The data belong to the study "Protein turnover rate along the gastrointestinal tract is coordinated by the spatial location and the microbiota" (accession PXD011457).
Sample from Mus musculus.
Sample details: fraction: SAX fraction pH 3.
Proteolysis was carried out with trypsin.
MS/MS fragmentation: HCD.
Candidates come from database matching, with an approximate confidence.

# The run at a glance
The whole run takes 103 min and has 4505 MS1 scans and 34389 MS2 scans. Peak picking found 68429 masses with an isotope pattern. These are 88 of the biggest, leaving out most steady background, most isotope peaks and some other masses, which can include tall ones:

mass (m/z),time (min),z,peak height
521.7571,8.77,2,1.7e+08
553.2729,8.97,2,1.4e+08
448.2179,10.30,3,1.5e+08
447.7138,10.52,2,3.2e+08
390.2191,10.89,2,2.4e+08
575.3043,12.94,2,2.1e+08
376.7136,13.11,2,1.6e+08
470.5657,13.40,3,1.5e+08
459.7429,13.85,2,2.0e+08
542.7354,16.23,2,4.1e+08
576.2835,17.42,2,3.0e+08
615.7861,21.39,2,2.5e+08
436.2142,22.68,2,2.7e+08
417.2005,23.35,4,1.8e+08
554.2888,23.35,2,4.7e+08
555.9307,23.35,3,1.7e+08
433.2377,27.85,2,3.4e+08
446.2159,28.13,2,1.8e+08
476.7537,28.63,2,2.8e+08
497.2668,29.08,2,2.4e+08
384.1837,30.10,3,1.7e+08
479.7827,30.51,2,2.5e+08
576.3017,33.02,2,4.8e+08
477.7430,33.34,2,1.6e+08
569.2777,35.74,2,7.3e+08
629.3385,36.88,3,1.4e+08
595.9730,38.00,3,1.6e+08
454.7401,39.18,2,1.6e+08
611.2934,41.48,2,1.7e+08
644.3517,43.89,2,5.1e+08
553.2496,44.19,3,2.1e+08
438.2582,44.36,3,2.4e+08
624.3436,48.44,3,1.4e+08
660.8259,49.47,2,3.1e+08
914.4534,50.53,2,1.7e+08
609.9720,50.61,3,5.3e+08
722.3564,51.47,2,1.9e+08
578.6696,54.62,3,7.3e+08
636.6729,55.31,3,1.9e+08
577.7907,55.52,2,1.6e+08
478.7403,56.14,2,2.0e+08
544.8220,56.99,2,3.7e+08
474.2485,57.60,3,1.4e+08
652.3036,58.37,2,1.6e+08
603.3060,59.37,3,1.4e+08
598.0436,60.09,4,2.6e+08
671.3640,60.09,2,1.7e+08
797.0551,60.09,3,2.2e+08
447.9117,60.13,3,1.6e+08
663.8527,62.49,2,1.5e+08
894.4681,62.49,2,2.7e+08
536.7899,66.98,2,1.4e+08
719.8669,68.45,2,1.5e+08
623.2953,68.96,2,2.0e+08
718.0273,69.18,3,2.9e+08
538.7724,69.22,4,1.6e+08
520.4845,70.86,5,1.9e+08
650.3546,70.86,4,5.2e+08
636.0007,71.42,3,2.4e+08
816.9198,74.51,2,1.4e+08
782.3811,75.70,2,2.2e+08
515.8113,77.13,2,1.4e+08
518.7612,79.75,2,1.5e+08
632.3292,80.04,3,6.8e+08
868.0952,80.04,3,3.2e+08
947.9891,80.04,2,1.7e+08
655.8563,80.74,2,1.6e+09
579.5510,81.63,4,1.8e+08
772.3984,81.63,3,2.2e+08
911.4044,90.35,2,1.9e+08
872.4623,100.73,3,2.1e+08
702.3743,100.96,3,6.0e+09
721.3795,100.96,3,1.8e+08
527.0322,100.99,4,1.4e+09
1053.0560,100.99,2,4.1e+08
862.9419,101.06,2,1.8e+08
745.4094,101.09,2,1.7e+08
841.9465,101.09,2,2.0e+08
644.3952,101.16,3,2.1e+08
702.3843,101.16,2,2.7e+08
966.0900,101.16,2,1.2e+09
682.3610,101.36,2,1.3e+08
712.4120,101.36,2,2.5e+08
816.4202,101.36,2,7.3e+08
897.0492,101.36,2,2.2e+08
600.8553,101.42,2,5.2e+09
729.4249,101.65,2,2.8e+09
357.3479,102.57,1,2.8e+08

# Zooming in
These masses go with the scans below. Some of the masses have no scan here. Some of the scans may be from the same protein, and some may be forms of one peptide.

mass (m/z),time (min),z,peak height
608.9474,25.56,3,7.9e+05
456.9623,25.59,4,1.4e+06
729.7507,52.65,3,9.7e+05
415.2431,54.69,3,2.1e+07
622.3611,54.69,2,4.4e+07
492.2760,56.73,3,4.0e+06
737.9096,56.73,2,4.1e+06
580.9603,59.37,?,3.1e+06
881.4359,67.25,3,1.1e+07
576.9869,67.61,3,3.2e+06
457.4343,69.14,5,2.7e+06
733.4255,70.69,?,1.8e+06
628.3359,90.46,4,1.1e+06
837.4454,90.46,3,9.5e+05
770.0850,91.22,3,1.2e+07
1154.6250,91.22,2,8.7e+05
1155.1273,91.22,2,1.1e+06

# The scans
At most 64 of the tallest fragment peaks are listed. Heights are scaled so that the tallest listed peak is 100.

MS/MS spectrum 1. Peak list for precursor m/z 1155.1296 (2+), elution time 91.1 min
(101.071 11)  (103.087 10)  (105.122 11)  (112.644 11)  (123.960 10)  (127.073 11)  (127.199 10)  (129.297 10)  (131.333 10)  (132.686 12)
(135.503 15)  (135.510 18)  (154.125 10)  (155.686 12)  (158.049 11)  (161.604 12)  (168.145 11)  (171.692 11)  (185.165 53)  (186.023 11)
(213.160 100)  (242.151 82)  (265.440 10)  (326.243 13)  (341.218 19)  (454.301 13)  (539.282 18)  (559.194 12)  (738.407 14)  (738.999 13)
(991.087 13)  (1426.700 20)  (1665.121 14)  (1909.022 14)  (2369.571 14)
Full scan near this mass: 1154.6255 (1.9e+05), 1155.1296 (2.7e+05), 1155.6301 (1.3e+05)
Leading candidate: LVLQVESLTTELSAERSFSAK with an M+1 precursor
Estimated probability: 90%
Other candidates: -
Fragment assignments:
(101.071 11)(imm. Q)  (103.087 10)(n/a)  (105.122 11)(n/a)  (112.644 11)(n/a)  (123.960 10)(n/a)  (127.073 11)(n/a)  (127.199 10)(n/a)  (129.297 10)(n/a)  (131.333 10)(n/a)  (132.686 12)(n/a)
(135.503 15)(n/a)  (135.510 18)(n/a)  (154.125 10)(n/a)  (155.686 12)(n/a)  (158.049 11)(n/a)  (161.604 12)(n/a)  (168.145 11)(n/a)  (171.692 11)(n/a)  (185.165 53)(a2)  (186.023 11)(n/a)
(213.160 100)(b2)  (242.151 82)(n/a)  (265.440 10)(n/a)  (326.243 13)(b3)  (341.218 19)(internal VLQ)  (454.301 13)(b4)  (539.282 18)(y5)  (559.194 12)(n/a)  (738.407 14)(n/a)  (738.999 13)(n/a)
(991.087 13)(n/a)  (1426.700 20)(n/a)  (1665.121 14)(n/a)  (1909.022 14)(n/a)  (2369.571 14)(n/a)

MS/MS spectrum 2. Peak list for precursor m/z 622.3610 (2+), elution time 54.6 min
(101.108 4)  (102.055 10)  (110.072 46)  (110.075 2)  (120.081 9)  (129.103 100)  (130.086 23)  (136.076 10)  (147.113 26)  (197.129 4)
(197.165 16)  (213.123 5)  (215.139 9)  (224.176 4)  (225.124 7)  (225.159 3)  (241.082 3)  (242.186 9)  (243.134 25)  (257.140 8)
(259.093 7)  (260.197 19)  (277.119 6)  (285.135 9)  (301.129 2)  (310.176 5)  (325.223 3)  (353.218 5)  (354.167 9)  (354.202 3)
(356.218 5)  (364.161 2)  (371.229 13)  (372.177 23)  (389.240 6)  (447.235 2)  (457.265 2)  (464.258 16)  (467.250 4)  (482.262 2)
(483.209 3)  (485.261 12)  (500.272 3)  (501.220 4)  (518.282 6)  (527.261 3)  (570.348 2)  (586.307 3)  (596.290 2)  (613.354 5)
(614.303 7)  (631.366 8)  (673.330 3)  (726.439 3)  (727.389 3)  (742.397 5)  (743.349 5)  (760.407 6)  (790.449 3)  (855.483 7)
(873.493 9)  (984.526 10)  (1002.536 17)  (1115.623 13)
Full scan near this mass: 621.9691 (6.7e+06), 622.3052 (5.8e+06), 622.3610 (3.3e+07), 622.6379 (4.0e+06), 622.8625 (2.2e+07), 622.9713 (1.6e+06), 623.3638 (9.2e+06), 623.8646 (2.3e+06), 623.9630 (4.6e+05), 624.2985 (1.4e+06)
Leading candidate: KLELELEELK
Estimated probability: 99%
Other candidates: -
Fragment assignments:
(101.108 4)(a1)  (102.055 10)(imm. E)  (110.072 46)(n/a)  (110.075 2)(n/a)  (120.081 9)(n/a)  (129.103 100)(y1-H2O)  (130.086 23)(y1-NH3)  (136.076 10)(n/a)  (147.113 26)(y1)  (197.129 4)(n/a)
(197.165 16)(n/a)  (213.123 5)(n/a)  (215.139 9)(n/a)  (224.176 4)(b2-H2O)  (225.124 7)(n/a)  (225.159 3)(b2-NH3)  (241.082 3)(n/a)  (242.186 9)(b2)  (243.134 25)(n/a)  (257.140 8)(n/a)
(259.093 7)(n/a)  (260.197 19)(y2)  (277.119 6)(n/a)  (285.135 9)(n/a)  (301.129 2)(n/a)  (310.176 5)(n/a)  (325.223 3)(n/a)  (353.218 5)(b3-H2O)  (354.167 9)(internal ELE-H2O)  (354.202 3)(b3-NH3)
(356.218 5)(internal LEL)  (364.161 2)(n/a)  (371.229 13)(b3)  (372.177 23)(internal ELE)  (389.240 6)(y3)  (447.235 2)(n/a)  (457.265 2)(n/a)  (464.258 16)(n/a)  (467.250 4)(n/a)  (482.262 2)(n/a)
(483.209 3)(n/a)  (485.261 12)(internal LELE)  (500.272 3)(y4-H2O)  (501.220 4)(internal ELEE)  (518.282 6)(y4)  (527.261 3)(n/a)  (570.348 2)(n/a)  (586.307 3)(n/a)  (596.290 2)(n/a)  (613.354 5)(b5)
(614.303 7)(n/a)  (631.366 8)(y5)  (673.330 3)(n/a)  (726.439 3)(b6)  (727.389 3)(n/a)  (742.397 5)(y6-H2O)  (743.349 5)(n/a)  (760.407 6)(y6)  (790.449 3)(n/a)  (855.483 7)(b7)
(873.493 9)(y7)  (984.526 10)(b8)  (1002.536 17)(y8)  (1115.623 13)(y9)

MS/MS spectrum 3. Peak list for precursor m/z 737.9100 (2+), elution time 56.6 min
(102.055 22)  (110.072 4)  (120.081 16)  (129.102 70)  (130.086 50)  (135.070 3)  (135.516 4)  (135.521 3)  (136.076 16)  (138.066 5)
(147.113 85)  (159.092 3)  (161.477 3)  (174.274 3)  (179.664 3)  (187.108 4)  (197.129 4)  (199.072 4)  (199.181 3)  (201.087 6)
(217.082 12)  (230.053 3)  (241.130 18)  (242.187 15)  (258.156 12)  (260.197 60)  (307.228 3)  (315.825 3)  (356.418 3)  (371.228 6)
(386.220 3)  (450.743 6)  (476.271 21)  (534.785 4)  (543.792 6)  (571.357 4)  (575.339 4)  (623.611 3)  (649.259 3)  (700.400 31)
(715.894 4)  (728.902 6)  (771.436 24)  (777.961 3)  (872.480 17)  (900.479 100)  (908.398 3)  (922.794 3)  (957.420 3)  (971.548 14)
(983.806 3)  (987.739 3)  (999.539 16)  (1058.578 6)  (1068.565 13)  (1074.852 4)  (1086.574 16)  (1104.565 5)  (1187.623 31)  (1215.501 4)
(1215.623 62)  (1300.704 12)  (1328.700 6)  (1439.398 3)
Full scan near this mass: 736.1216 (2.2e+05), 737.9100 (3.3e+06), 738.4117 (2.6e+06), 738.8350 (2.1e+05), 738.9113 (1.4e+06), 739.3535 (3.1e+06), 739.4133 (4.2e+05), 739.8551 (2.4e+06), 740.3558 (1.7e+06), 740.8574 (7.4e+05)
Leading candidate: TRLSLEAEVSELK
Estimated probability: 99%
Other candidates: -
Fragment assignments:
(102.055 22)(imm. E)  (110.072 4)(n/a)  (120.081 16)(n/a)  (129.102 70)(y1-H2O)  (130.086 50)(y1-NH3)  (135.070 3)(n/a)  (135.516 4)(n/a)  (135.521 3)(n/a)  (136.076 16)(n/a)  (138.066 5)(n/a)
(147.113 85)(y1)  (159.092 3)(n/a)  (161.477 3)(n/a)  (174.274 3)(n/a)  (179.664 3)(n/a)  (187.108 4)(internal VS)  (197.129 4)(n/a)  (199.072 4)(internal SE-H2O)  (199.181 3)(n/a)  (201.087 6)(internal EA)
(217.082 12)(internal SE)  (230.053 3)(n/a)  (241.130 18)(b2-NH3)  (242.187 15)(y2-H2O)  (258.156 12)(b2)  (260.197 60)(y2)  (307.228 3)(n/a)  (315.825 3)(n/a)  (356.418 3)(n/a)  (371.228 6)(y3-H2O)
(386.220 3)(b7²⁺)  (450.743 6)(b8²⁺)  (476.271 21)(y4)  (534.785 4)(b10-H2O²⁺)  (543.792 6)(b10²⁺)  (571.357 4)(b5)  (575.339 4)(y5)  (623.611 3)(n/a)  (649.259 3)(n/a)  (700.400 31)(b6)
(715.894 4)(n/a)  (728.902 6)(precursor-H2O²⁺)  (771.436 24)(b7)  (777.961 3)(n/a)  (872.480 17)(a8)  (900.479 100)(b8)  (908.398 3)(n/a)  (922.794 3)(n/a)  (957.420 3)(n/a)  (971.548 14)(a9)
(983.806 3)(n/a)  (987.739 3)(n/a)  (999.539 16)(b9)  (1058.578 6)(a10)  (1068.565 13)(b10-H2O)  (1074.852 4)(n/a)  (1086.574 16)(b10)  (1104.565 5)(n/a)  (1187.623 31)(a11)  (1215.501 4)(n/a)
(1215.623 62)(b11)  (1300.704 12)(a12)  (1328.700 6)(b12)  (1439.398 3)(n/a)

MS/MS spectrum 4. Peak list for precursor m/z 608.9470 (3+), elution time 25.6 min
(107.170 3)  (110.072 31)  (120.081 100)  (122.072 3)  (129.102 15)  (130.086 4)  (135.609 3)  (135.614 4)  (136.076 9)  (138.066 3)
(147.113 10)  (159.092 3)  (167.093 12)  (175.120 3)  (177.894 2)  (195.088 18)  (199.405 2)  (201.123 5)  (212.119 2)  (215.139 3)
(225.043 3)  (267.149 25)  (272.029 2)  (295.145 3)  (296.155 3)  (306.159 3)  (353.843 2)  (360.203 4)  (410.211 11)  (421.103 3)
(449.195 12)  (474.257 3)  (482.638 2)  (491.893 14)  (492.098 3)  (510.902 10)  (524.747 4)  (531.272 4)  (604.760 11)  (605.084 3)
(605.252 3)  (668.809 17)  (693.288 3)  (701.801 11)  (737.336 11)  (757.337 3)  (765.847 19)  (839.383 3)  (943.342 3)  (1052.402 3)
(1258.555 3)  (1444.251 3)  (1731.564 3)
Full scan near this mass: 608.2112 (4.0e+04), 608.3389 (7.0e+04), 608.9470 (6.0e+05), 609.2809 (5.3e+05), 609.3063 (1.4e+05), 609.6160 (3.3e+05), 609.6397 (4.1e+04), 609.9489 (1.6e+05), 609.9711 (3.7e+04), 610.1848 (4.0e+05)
Leading candidate: FFGHC(+57.02)NDLDREMRK
Estimated probability: 99%
Other candidates: -
Fragment assignments:
(107.170 3)(n/a)  (110.072 31)(imm. H)  (120.081 100)(imm. F)  (122.072 3)(n/a)  (129.102 15)(y1-H2O)  (130.086 4)(y1-NH3)  (135.609 3)(n/a)  (135.614 4)(n/a)  (136.076 9)(n/a)  (138.066 3)(n/a)
(147.113 10)(y1)  (159.092 3)(n/a)  (167.093 12)(internal GH-CO)  (175.120 3)(n/a)  (177.894 2)(n/a)  (195.088 18)(internal GH)  (199.405 2)(n/a)  (201.123 5)(n/a)  (212.119 2)(n/a)  (215.139 3)(n/a)
(225.043 3)(n/a)  (267.149 25)(a2)  (272.029 2)(n/a)  (295.145 3)(b2)  (296.155 3)(n/a)  (306.159 3)(n/a)  (353.843 2)(n/a)  (360.203 4)(y5²⁺)  (410.211 11)(n/a)  (421.103 3)(n/a)
(449.195 12)(n/a)  (474.257 3)(y7²⁺)  (482.638 2)(n/a)  (491.893 14)(y11³⁺)  (492.098 3)(n/a)  (510.902 10)(y12³⁺)  (524.747 4)(n/a)  (531.272 4)(n/a)  (604.760 11)(n/a)  (605.084 3)(n/a)
(605.252 3)(n/a)  (668.809 17)(y10²⁺)  (693.288 3)(n/a)  (701.801 11)(n/a)  (737.336 11)(y11²⁺)  (757.337 3)(y12-NH3²⁺)  (765.847 19)(y12²⁺)  (839.383 3)(y13²⁺)  (943.342 3)(n/a)  (1052.402 3)(n/a)
(1258.555 3)(n/a)  (1444.251 3)(n/a)  (1731.564 3)(n/a)

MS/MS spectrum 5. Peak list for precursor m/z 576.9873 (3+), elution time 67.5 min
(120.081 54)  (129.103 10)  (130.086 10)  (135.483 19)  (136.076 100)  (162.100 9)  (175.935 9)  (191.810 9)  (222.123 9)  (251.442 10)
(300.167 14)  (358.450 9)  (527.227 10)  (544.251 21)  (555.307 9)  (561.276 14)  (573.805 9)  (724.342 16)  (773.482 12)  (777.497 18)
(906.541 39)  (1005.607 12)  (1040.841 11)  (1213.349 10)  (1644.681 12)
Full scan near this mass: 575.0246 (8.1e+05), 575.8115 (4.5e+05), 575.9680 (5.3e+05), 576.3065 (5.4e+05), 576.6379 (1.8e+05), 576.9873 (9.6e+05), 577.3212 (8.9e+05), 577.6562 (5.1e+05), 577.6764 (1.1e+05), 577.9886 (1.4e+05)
Leading candidate: KGNFNYVEFTRILK
Estimated probability: 90%
Other candidates: -
Fragment assignments:
(120.081 54)(imm. F)  (129.103 10)(y1-H2O)  (130.086 10)(y1-NH3)  (135.483 19)(n/a)  (136.076 100)(imm. Y)  (162.100 9)(n/a)  (175.935 9)(n/a)  (191.810 9)(n/a)  (222.123 9)(n/a)  (251.442 10)(n/a)
(300.167 14)(b3)  (358.450 9)(n/a)  (527.227 10)(n/a)  (544.251 21)(b5-NH3)  (555.307 9)(n/a)  (561.276 14)(b5)  (573.805 9)(n/a)  (724.342 16)(b6)  (773.482 12)(n/a)  (777.497 18)(y6)
(906.541 39)(y7)  (1005.607 12)(y8)  (1040.841 11)(n/a)  (1213.349 10)(n/a)  (1644.681 12)(n/a)

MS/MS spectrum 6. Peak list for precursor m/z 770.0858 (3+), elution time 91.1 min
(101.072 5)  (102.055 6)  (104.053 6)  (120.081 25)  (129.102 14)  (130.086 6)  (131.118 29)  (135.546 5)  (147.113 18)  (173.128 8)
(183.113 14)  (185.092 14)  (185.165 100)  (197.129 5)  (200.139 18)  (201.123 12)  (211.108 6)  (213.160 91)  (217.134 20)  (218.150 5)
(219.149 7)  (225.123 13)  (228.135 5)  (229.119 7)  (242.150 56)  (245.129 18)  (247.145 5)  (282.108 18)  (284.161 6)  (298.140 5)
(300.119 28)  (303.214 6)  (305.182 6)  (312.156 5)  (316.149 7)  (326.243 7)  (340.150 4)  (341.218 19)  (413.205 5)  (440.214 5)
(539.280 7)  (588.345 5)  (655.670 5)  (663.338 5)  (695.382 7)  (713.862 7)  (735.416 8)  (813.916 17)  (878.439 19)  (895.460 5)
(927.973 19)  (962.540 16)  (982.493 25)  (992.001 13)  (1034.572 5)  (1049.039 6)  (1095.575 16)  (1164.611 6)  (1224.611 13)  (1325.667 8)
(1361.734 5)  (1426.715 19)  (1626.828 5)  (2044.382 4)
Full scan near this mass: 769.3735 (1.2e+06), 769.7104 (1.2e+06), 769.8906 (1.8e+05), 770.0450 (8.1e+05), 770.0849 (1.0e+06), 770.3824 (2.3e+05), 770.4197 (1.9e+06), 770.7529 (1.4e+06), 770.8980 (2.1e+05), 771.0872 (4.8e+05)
Leading candidate: LVLQVESLTTELSAERSFSAK
Estimated probability: 99%
Other candidates: -
Fragment assignments:
(101.072 5)(imm. Q)  (102.055 6)(imm. E)  (104.053 6)(n/a)  (120.081 25)(imm. F)  (129.102 14)(y1-H2O)  (130.086 6)(y1-NH3)  (131.118 29)(n/a)  (135.546 5)(n/a)  (147.113 18)(y1)  (173.128 8)(n/a)
(183.113 14)(n/a)  (185.092 14)(n/a)  (185.165 100)(a2)  (197.129 5)(n/a)  (200.139 18)(y2-H2O)  (201.123 12)(y2-NH3)  (211.108 6)(internal VE-H2O)  (213.160 91)(b2)  (217.134 20)(n/a)  (218.150 5)(y2)
(219.149 7)(n/a)  (225.123 13)(n/a)  (228.135 5)(internal QV)  (229.119 7)(internal VE)  (242.150 56)(internal LQ)  (245.129 18)(n/a)  (247.145 5)(n/a)  (282.108 18)(n/a)  (284.161 6)(n/a)  (298.140 5)(internal VES-H2O)
(300.119 28)(n/a)  (303.214 6)(n/a)  (305.182 6)(y3)  (312.156 5)(n/a)  (316.149 7)(internal VES)  (326.243 7)(b3)  (340.150 4)(n/a)  (341.218 19)(internal VLQ)  (413.205 5)(n/a)  (440.214 5)(n/a)
(539.280 7)(y5)  (588.345 5)(n/a)  (655.670 5)(n/a)  (663.338 5)(y12²⁺)  (695.382 7)(y6)  (713.862 7)(y13²⁺)  (735.416 8)(n/a)  (813.916 17)(y15²⁺)  (878.439 19)(y16²⁺)  (895.460 5)(y8)
(927.973 19)(y17²⁺)  (962.540 16)(n/a)  (982.493 25)(y9)  (992.001 13)(y18²⁺)  (1034.572 5)(n/a)  (1049.039 6)(n/a)  (1095.575 16)(y10)  (1164.611 6)(n/a)  (1224.611 13)(y11)  (1325.667 8)(y12)
(1361.734 5)(n/a)  (1426.715 19)(y13)  (1626.828 5)(y15)  (2044.382 4)(n/a)

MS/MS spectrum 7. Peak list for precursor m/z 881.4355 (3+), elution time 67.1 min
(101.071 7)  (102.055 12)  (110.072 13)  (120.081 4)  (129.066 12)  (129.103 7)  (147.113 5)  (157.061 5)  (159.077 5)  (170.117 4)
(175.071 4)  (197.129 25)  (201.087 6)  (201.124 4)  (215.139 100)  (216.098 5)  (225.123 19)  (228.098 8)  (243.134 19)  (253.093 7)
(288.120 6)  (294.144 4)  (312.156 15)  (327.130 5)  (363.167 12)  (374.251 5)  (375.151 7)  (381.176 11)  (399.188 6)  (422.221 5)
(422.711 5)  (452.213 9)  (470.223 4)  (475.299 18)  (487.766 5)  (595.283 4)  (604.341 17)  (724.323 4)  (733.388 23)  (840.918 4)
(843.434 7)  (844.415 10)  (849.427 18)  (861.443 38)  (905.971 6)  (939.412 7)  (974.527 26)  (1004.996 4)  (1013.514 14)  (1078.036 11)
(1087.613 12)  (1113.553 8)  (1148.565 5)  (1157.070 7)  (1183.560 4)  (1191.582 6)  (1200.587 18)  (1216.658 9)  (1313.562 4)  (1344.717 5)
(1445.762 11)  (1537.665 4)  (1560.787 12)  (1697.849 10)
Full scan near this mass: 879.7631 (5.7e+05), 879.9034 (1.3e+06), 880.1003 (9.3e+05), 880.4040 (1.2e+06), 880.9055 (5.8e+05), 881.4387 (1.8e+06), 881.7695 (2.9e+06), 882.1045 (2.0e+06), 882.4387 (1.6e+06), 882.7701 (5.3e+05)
Leading candidate: ELSSAESQLHDTQELLQEETRAK
Estimated probability: 99%
Other candidates: -
Fragment assignments:
(101.071 7)(imm. Q)  (102.055 12)(a1)  (110.072 13)(imm. H)  (120.081 4)(n/a)  (129.066 12)(n/a)  (129.103 7)(y1-H2O)  (147.113 5)(y1)  (157.061 5)(internal SS-H2O)  (159.077 5)(internal SA)  (170.117 4)(n/a)
(175.071 4)(internal SS)  (197.129 25)(n/a)  (201.087 6)(internal AE)  (201.124 4)(y2-NH3)  (215.139 100)(a2)  (216.098 5)(internal SQ)  (225.123 19)(b2-H2O)  (228.098 8)(n/a)  (243.134 19)(b2)  (253.093 7)(internal HD)
(288.120 6)(internal SAE)  (294.144 4)(n/a)  (312.156 15)(b3-H2O)  (327.130 5)(n/a)  (363.167 12)(n/a)  (374.251 5)(y3)  (375.151 7)(internal SSAE)  (381.176 11)(n/a)  (399.188 6)(b4-H2O)  (422.221 5)(y7-H2O²⁺)
(422.711 5)(y7-NH3²⁺)  (452.213 9)(n/a)  (470.223 4)(b5-H2O)  (475.299 18)(y4)  (487.766 5)(y8²⁺)  (595.283 4)(n/a)  (604.341 17)(y5)  (724.323 4)(n/a)  (733.388 23)(y6)  (840.918 4)(y14-NH3²⁺)
(843.434 7)(y7-H2O)  (844.415 10)(y7-NH3)  (849.427 18)(y14²⁺)  (861.443 38)(y7)  (905.971 6)(y15²⁺)  (939.412 7)(n/a)  (974.527 26)(y8)  (1004.996 4)(y17-NH3²⁺)  (1013.514 14)(y17²⁺)  (1078.036 11)(y18²⁺)
(1087.613 12)(y9)  (1113.553 8)(y19²⁺)  (1148.565 5)(y20-NH3²⁺)  (1157.070 7)(y20²⁺)  (1183.560 4)(n/a)  (1191.582 6)(y21-H2O²⁺)  (1200.587 18)(y21²⁺)  (1216.658 9)(y10)  (1313.562 4)(n/a)  (1344.717 5)(y11)
(1445.762 11)(y12)  (1537.665 4)(b14-H2O)  (1560.787 12)(y13)  (1697.849 10)(y14)

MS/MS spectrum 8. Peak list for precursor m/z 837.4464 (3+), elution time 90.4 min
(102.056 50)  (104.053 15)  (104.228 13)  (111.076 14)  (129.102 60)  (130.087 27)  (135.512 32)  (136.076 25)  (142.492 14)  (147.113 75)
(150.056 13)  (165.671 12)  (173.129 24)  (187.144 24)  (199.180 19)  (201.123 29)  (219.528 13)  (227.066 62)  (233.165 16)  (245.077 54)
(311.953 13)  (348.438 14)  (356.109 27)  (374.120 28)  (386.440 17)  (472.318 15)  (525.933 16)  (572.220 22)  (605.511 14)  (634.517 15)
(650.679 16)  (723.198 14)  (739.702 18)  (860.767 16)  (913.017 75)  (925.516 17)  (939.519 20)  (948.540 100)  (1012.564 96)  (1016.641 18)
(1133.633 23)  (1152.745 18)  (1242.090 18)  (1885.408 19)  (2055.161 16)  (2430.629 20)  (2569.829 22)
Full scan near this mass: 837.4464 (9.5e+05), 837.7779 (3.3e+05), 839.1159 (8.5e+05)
Leading candidate: EDELQAALLRAEEEGGARAQLLK
Estimated probability: 90%
Other candidates: -
Fragment assignments:
(102.056 50)(a1)  (104.053 15)(n/a)  (104.228 13)(n/a)  (111.076 14)(n/a)  (129.102 60)(y1-H2O)  (130.087 27)(y1-NH3)  (135.512 32)(n/a)  (136.076 25)(n/a)  (142.492 14)(n/a)  (147.113 75)(y1)
(150.056 13)(n/a)  (165.671 12)(n/a)  (173.129 24)(n/a)  (187.144 24)(y3²⁺)  (199.180 19)(n/a)  (201.123 29)(n/a)  (219.528 13)(n/a)  (227.066 62)(b2-H2O)  (233.165 16)(n/a)  (245.077 54)(b2)
(311.953 13)(n/a)  (348.438 14)(n/a)  (356.109 27)(b3-H2O)  (374.120 28)(b3)  (386.440 17)(n/a)  (472.318 15)(n/a)  (525.933 16)(n/a)  (572.220 22)(n/a)  (605.511 14)(n/a)  (634.517 15)(n/a)
(650.679 16)(n/a)  (723.198 14)(n/a)  (739.702 18)(n/a)  (860.767 16)(n/a)  (913.017 75)(y17²⁺)  (925.516 17)(n/a)  (939.519 20)(n/a)  (948.540 100)(y18²⁺)  (1012.564 96)(y19²⁺)  (1016.641 18)(n/a)
(1133.633 23)(y21²⁺)  (1152.745 18)(n/a)  (1242.090 18)(n/a)  (1885.408 19)(n/a)  (2055.161 16)(n/a)  (2430.629 20)(n/a)  (2569.829 22)(n/a)

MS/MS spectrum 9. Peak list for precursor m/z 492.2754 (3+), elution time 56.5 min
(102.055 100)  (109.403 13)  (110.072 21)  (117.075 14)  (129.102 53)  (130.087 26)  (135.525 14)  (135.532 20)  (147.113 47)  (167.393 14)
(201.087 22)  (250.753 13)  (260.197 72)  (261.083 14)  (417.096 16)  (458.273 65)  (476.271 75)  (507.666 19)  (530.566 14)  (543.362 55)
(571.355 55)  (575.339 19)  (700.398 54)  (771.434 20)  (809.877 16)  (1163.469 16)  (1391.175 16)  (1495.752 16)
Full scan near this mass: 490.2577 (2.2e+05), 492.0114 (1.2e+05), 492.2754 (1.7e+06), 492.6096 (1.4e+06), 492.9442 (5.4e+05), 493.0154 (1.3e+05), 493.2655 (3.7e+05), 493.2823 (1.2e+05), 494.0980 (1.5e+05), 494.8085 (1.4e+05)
Same neutral mass as scan 3, in a different charge state and at about the same time. The peaks in common include scan 3's b5, b6, b7, y1, y2, y4 and y5.
Leading candidate: TRLSLEAEVSELK
Estimated probability: 99%
Other candidates: -
Fragment assignments:
(102.055 100)(imm. E)  (109.403 13)(n/a)  (110.072 21)(n/a)  (117.075 14)(n/a)  (129.102 53)(y1-H2O)  (130.087 26)(y1-NH3)  (135.525 14)(n/a)  (135.532 20)(n/a)  (147.113 47)(y1)  (167.393 14)(n/a)
(201.087 22)(internal EA)  (250.753 13)(n/a)  (260.197 72)(y2)  (261.083 14)(n/a)  (417.096 16)(n/a)  (458.273 65)(b4)  (476.271 75)(y4)  (507.666 19)(n/a)  (530.566 14)(n/a)  (543.362 55)(a5)
(571.355 55)(b5)  (575.339 19)(y5)  (700.398 54)(b6)  (771.434 20)(b7)  (809.877 16)(n/a)  (1163.469 16)(n/a)  (1391.175 16)(n/a)  (1495.752 16)(n/a)

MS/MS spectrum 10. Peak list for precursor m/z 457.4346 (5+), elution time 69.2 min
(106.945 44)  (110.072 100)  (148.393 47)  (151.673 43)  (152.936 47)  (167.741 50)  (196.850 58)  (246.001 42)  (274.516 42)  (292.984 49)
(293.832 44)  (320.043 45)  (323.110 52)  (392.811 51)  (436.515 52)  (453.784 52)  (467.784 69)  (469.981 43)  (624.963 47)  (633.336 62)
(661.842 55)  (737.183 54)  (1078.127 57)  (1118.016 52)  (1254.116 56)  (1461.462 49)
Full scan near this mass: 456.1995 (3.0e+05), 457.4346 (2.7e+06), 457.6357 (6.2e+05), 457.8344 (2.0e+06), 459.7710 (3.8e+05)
Leading candidate: not identified

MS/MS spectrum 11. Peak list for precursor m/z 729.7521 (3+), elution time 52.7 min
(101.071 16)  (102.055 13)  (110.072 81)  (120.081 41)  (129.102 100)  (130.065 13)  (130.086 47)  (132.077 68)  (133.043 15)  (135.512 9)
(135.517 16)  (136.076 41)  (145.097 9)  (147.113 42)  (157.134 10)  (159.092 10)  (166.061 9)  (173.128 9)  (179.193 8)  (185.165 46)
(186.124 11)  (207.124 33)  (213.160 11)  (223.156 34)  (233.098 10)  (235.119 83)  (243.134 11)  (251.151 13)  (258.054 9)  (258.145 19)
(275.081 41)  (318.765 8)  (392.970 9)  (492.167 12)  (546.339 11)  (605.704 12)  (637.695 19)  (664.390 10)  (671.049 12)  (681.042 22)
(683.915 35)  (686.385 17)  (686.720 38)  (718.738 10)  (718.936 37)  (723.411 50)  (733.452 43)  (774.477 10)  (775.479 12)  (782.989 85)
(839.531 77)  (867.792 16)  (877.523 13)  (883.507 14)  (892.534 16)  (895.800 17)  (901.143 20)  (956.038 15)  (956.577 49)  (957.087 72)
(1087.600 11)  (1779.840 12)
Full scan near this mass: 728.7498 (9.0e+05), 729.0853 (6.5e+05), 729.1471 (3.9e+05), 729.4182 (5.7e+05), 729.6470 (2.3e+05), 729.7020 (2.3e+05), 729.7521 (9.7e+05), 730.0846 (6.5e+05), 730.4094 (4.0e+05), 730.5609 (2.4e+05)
Leading candidate: NC(+57.02)PHIVVGTPGRILALARNK with an M+1 precursor
Estimated probability: 90%
Other candidates: -
Fragment assignments:
(101.071 16)(n/a)  (102.055 13)(n/a)  (110.072 81)(imm. H)  (120.081 41)(n/a)  (129.102 100)(y1-H2O)  (130.065 13)(n/a)  (130.086 47)(y1-NH3)  (132.077 68)(n/a)  (133.043 15)(imm. C(cam))  (135.512 9)(n/a)
(135.517 16)(n/a)  (136.076 41)(n/a)  (145.097 9)(n/a)  (147.113 42)(y1)  (157.134 10)(n/a)  (159.092 10)(n/a)  (166.061 9)(n/a)  (173.128 9)(n/a)  (179.193 8)(n/a)  (185.165 46)(n/a)
(186.124 11)(n/a)  (207.124 33)(n/a)  (213.160 11)(n/a)  (223.156 34)(n/a)  (233.098 10)(n/a)  (235.119 83)(n/a)  (243.134 11)(n/a)  (251.151 13)(n/a)  (258.054 9)(b2-NH3)  (258.145 19)(internal VGT)
(275.081 41)(b2)  (318.765 8)(n/a)  (392.970 9)(n/a)  (492.167 12)(b4-NH3)  (546.339 11)(internal PHIVV)  (605.704 12)(y17³⁺)  (637.695 19)(n/a)  (664.390 10)(n/a)  (671.049 12)(n/a)  (681.042 22)(n/a)
(683.915 35)(y13²⁺)  (686.385 17)(n/a)  (686.720 38)(n/a)  (718.738 10)(n/a)  (718.936 37)(n/a)  (723.411 50)(precursor-H2O³⁺)  (733.452 43)(y14²⁺)  (774.477 10)(y15-NH3²⁺)  (775.479 12)(n/a)  (782.989 85)(y15²⁺)
(839.531 77)(y16²⁺)  (867.792 16)(n/a)  (877.523 13)(n/a)  (883.507 14)(n/a)  (892.534 16)(n/a)  (895.800 17)(n/a)  (901.143 20)(n/a)  (956.038 15)(n/a)  (956.577 49)(y18²⁺)  (957.087 72)(y18²⁺ iso1)
(1087.600 11)(n/a)  (1779.840 12)(n/a)

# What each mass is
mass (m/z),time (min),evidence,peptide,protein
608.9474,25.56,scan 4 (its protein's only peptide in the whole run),FFGHC(+57.02)NDLDREMRK,Cmc2 (rests on one peptide)
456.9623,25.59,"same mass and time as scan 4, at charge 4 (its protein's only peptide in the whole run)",FFGHC(+57.02)NDLDREMRK,Cmc2 (rests on one peptide)
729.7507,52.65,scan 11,NC(+57.02)PHIVVGTPGRILALARNK with an M+1 precursor,Ddx39b
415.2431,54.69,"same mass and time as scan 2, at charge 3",KLELELEELK,Myh14
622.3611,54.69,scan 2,KLELELEELK,Myh14
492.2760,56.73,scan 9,TRLSLEAEVSELK,Myh14
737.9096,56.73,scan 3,TRLSLEAEVSELK,Myh14
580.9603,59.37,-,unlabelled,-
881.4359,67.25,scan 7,ELSSAESQLHDTQELLQEETRAK,Myh14
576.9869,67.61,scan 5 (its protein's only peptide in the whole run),KGNFNYVEFTRILK,Myl9 (rests on one peptide)
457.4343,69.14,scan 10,unlabelled,-
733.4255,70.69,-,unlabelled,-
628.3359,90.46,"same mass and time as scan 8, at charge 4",EDELQAALLRAEEEGGARAQLLK,Myh14
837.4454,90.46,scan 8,EDELQAALLRAEEEGGARAQLLK,Myh14
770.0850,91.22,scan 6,LVLQVESLTTELSAERSFSAK,Myh14
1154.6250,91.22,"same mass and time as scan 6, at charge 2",LVLQVESLTTELSAERSFSAK,Myh14
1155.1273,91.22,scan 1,LVLQVESLTTELSAERSFSAK with an M+1 precursor,Myh14

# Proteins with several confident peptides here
- Scans 1, 2, 3, 6, 7, 8 and 9: 5 peptides of Myosin-14 (Myh14, Q6URW6). These scans cover residues 1110-1132, 1246-1258, 1330-1352, 1642-1651 and 1783-1803 of its 2000 residues.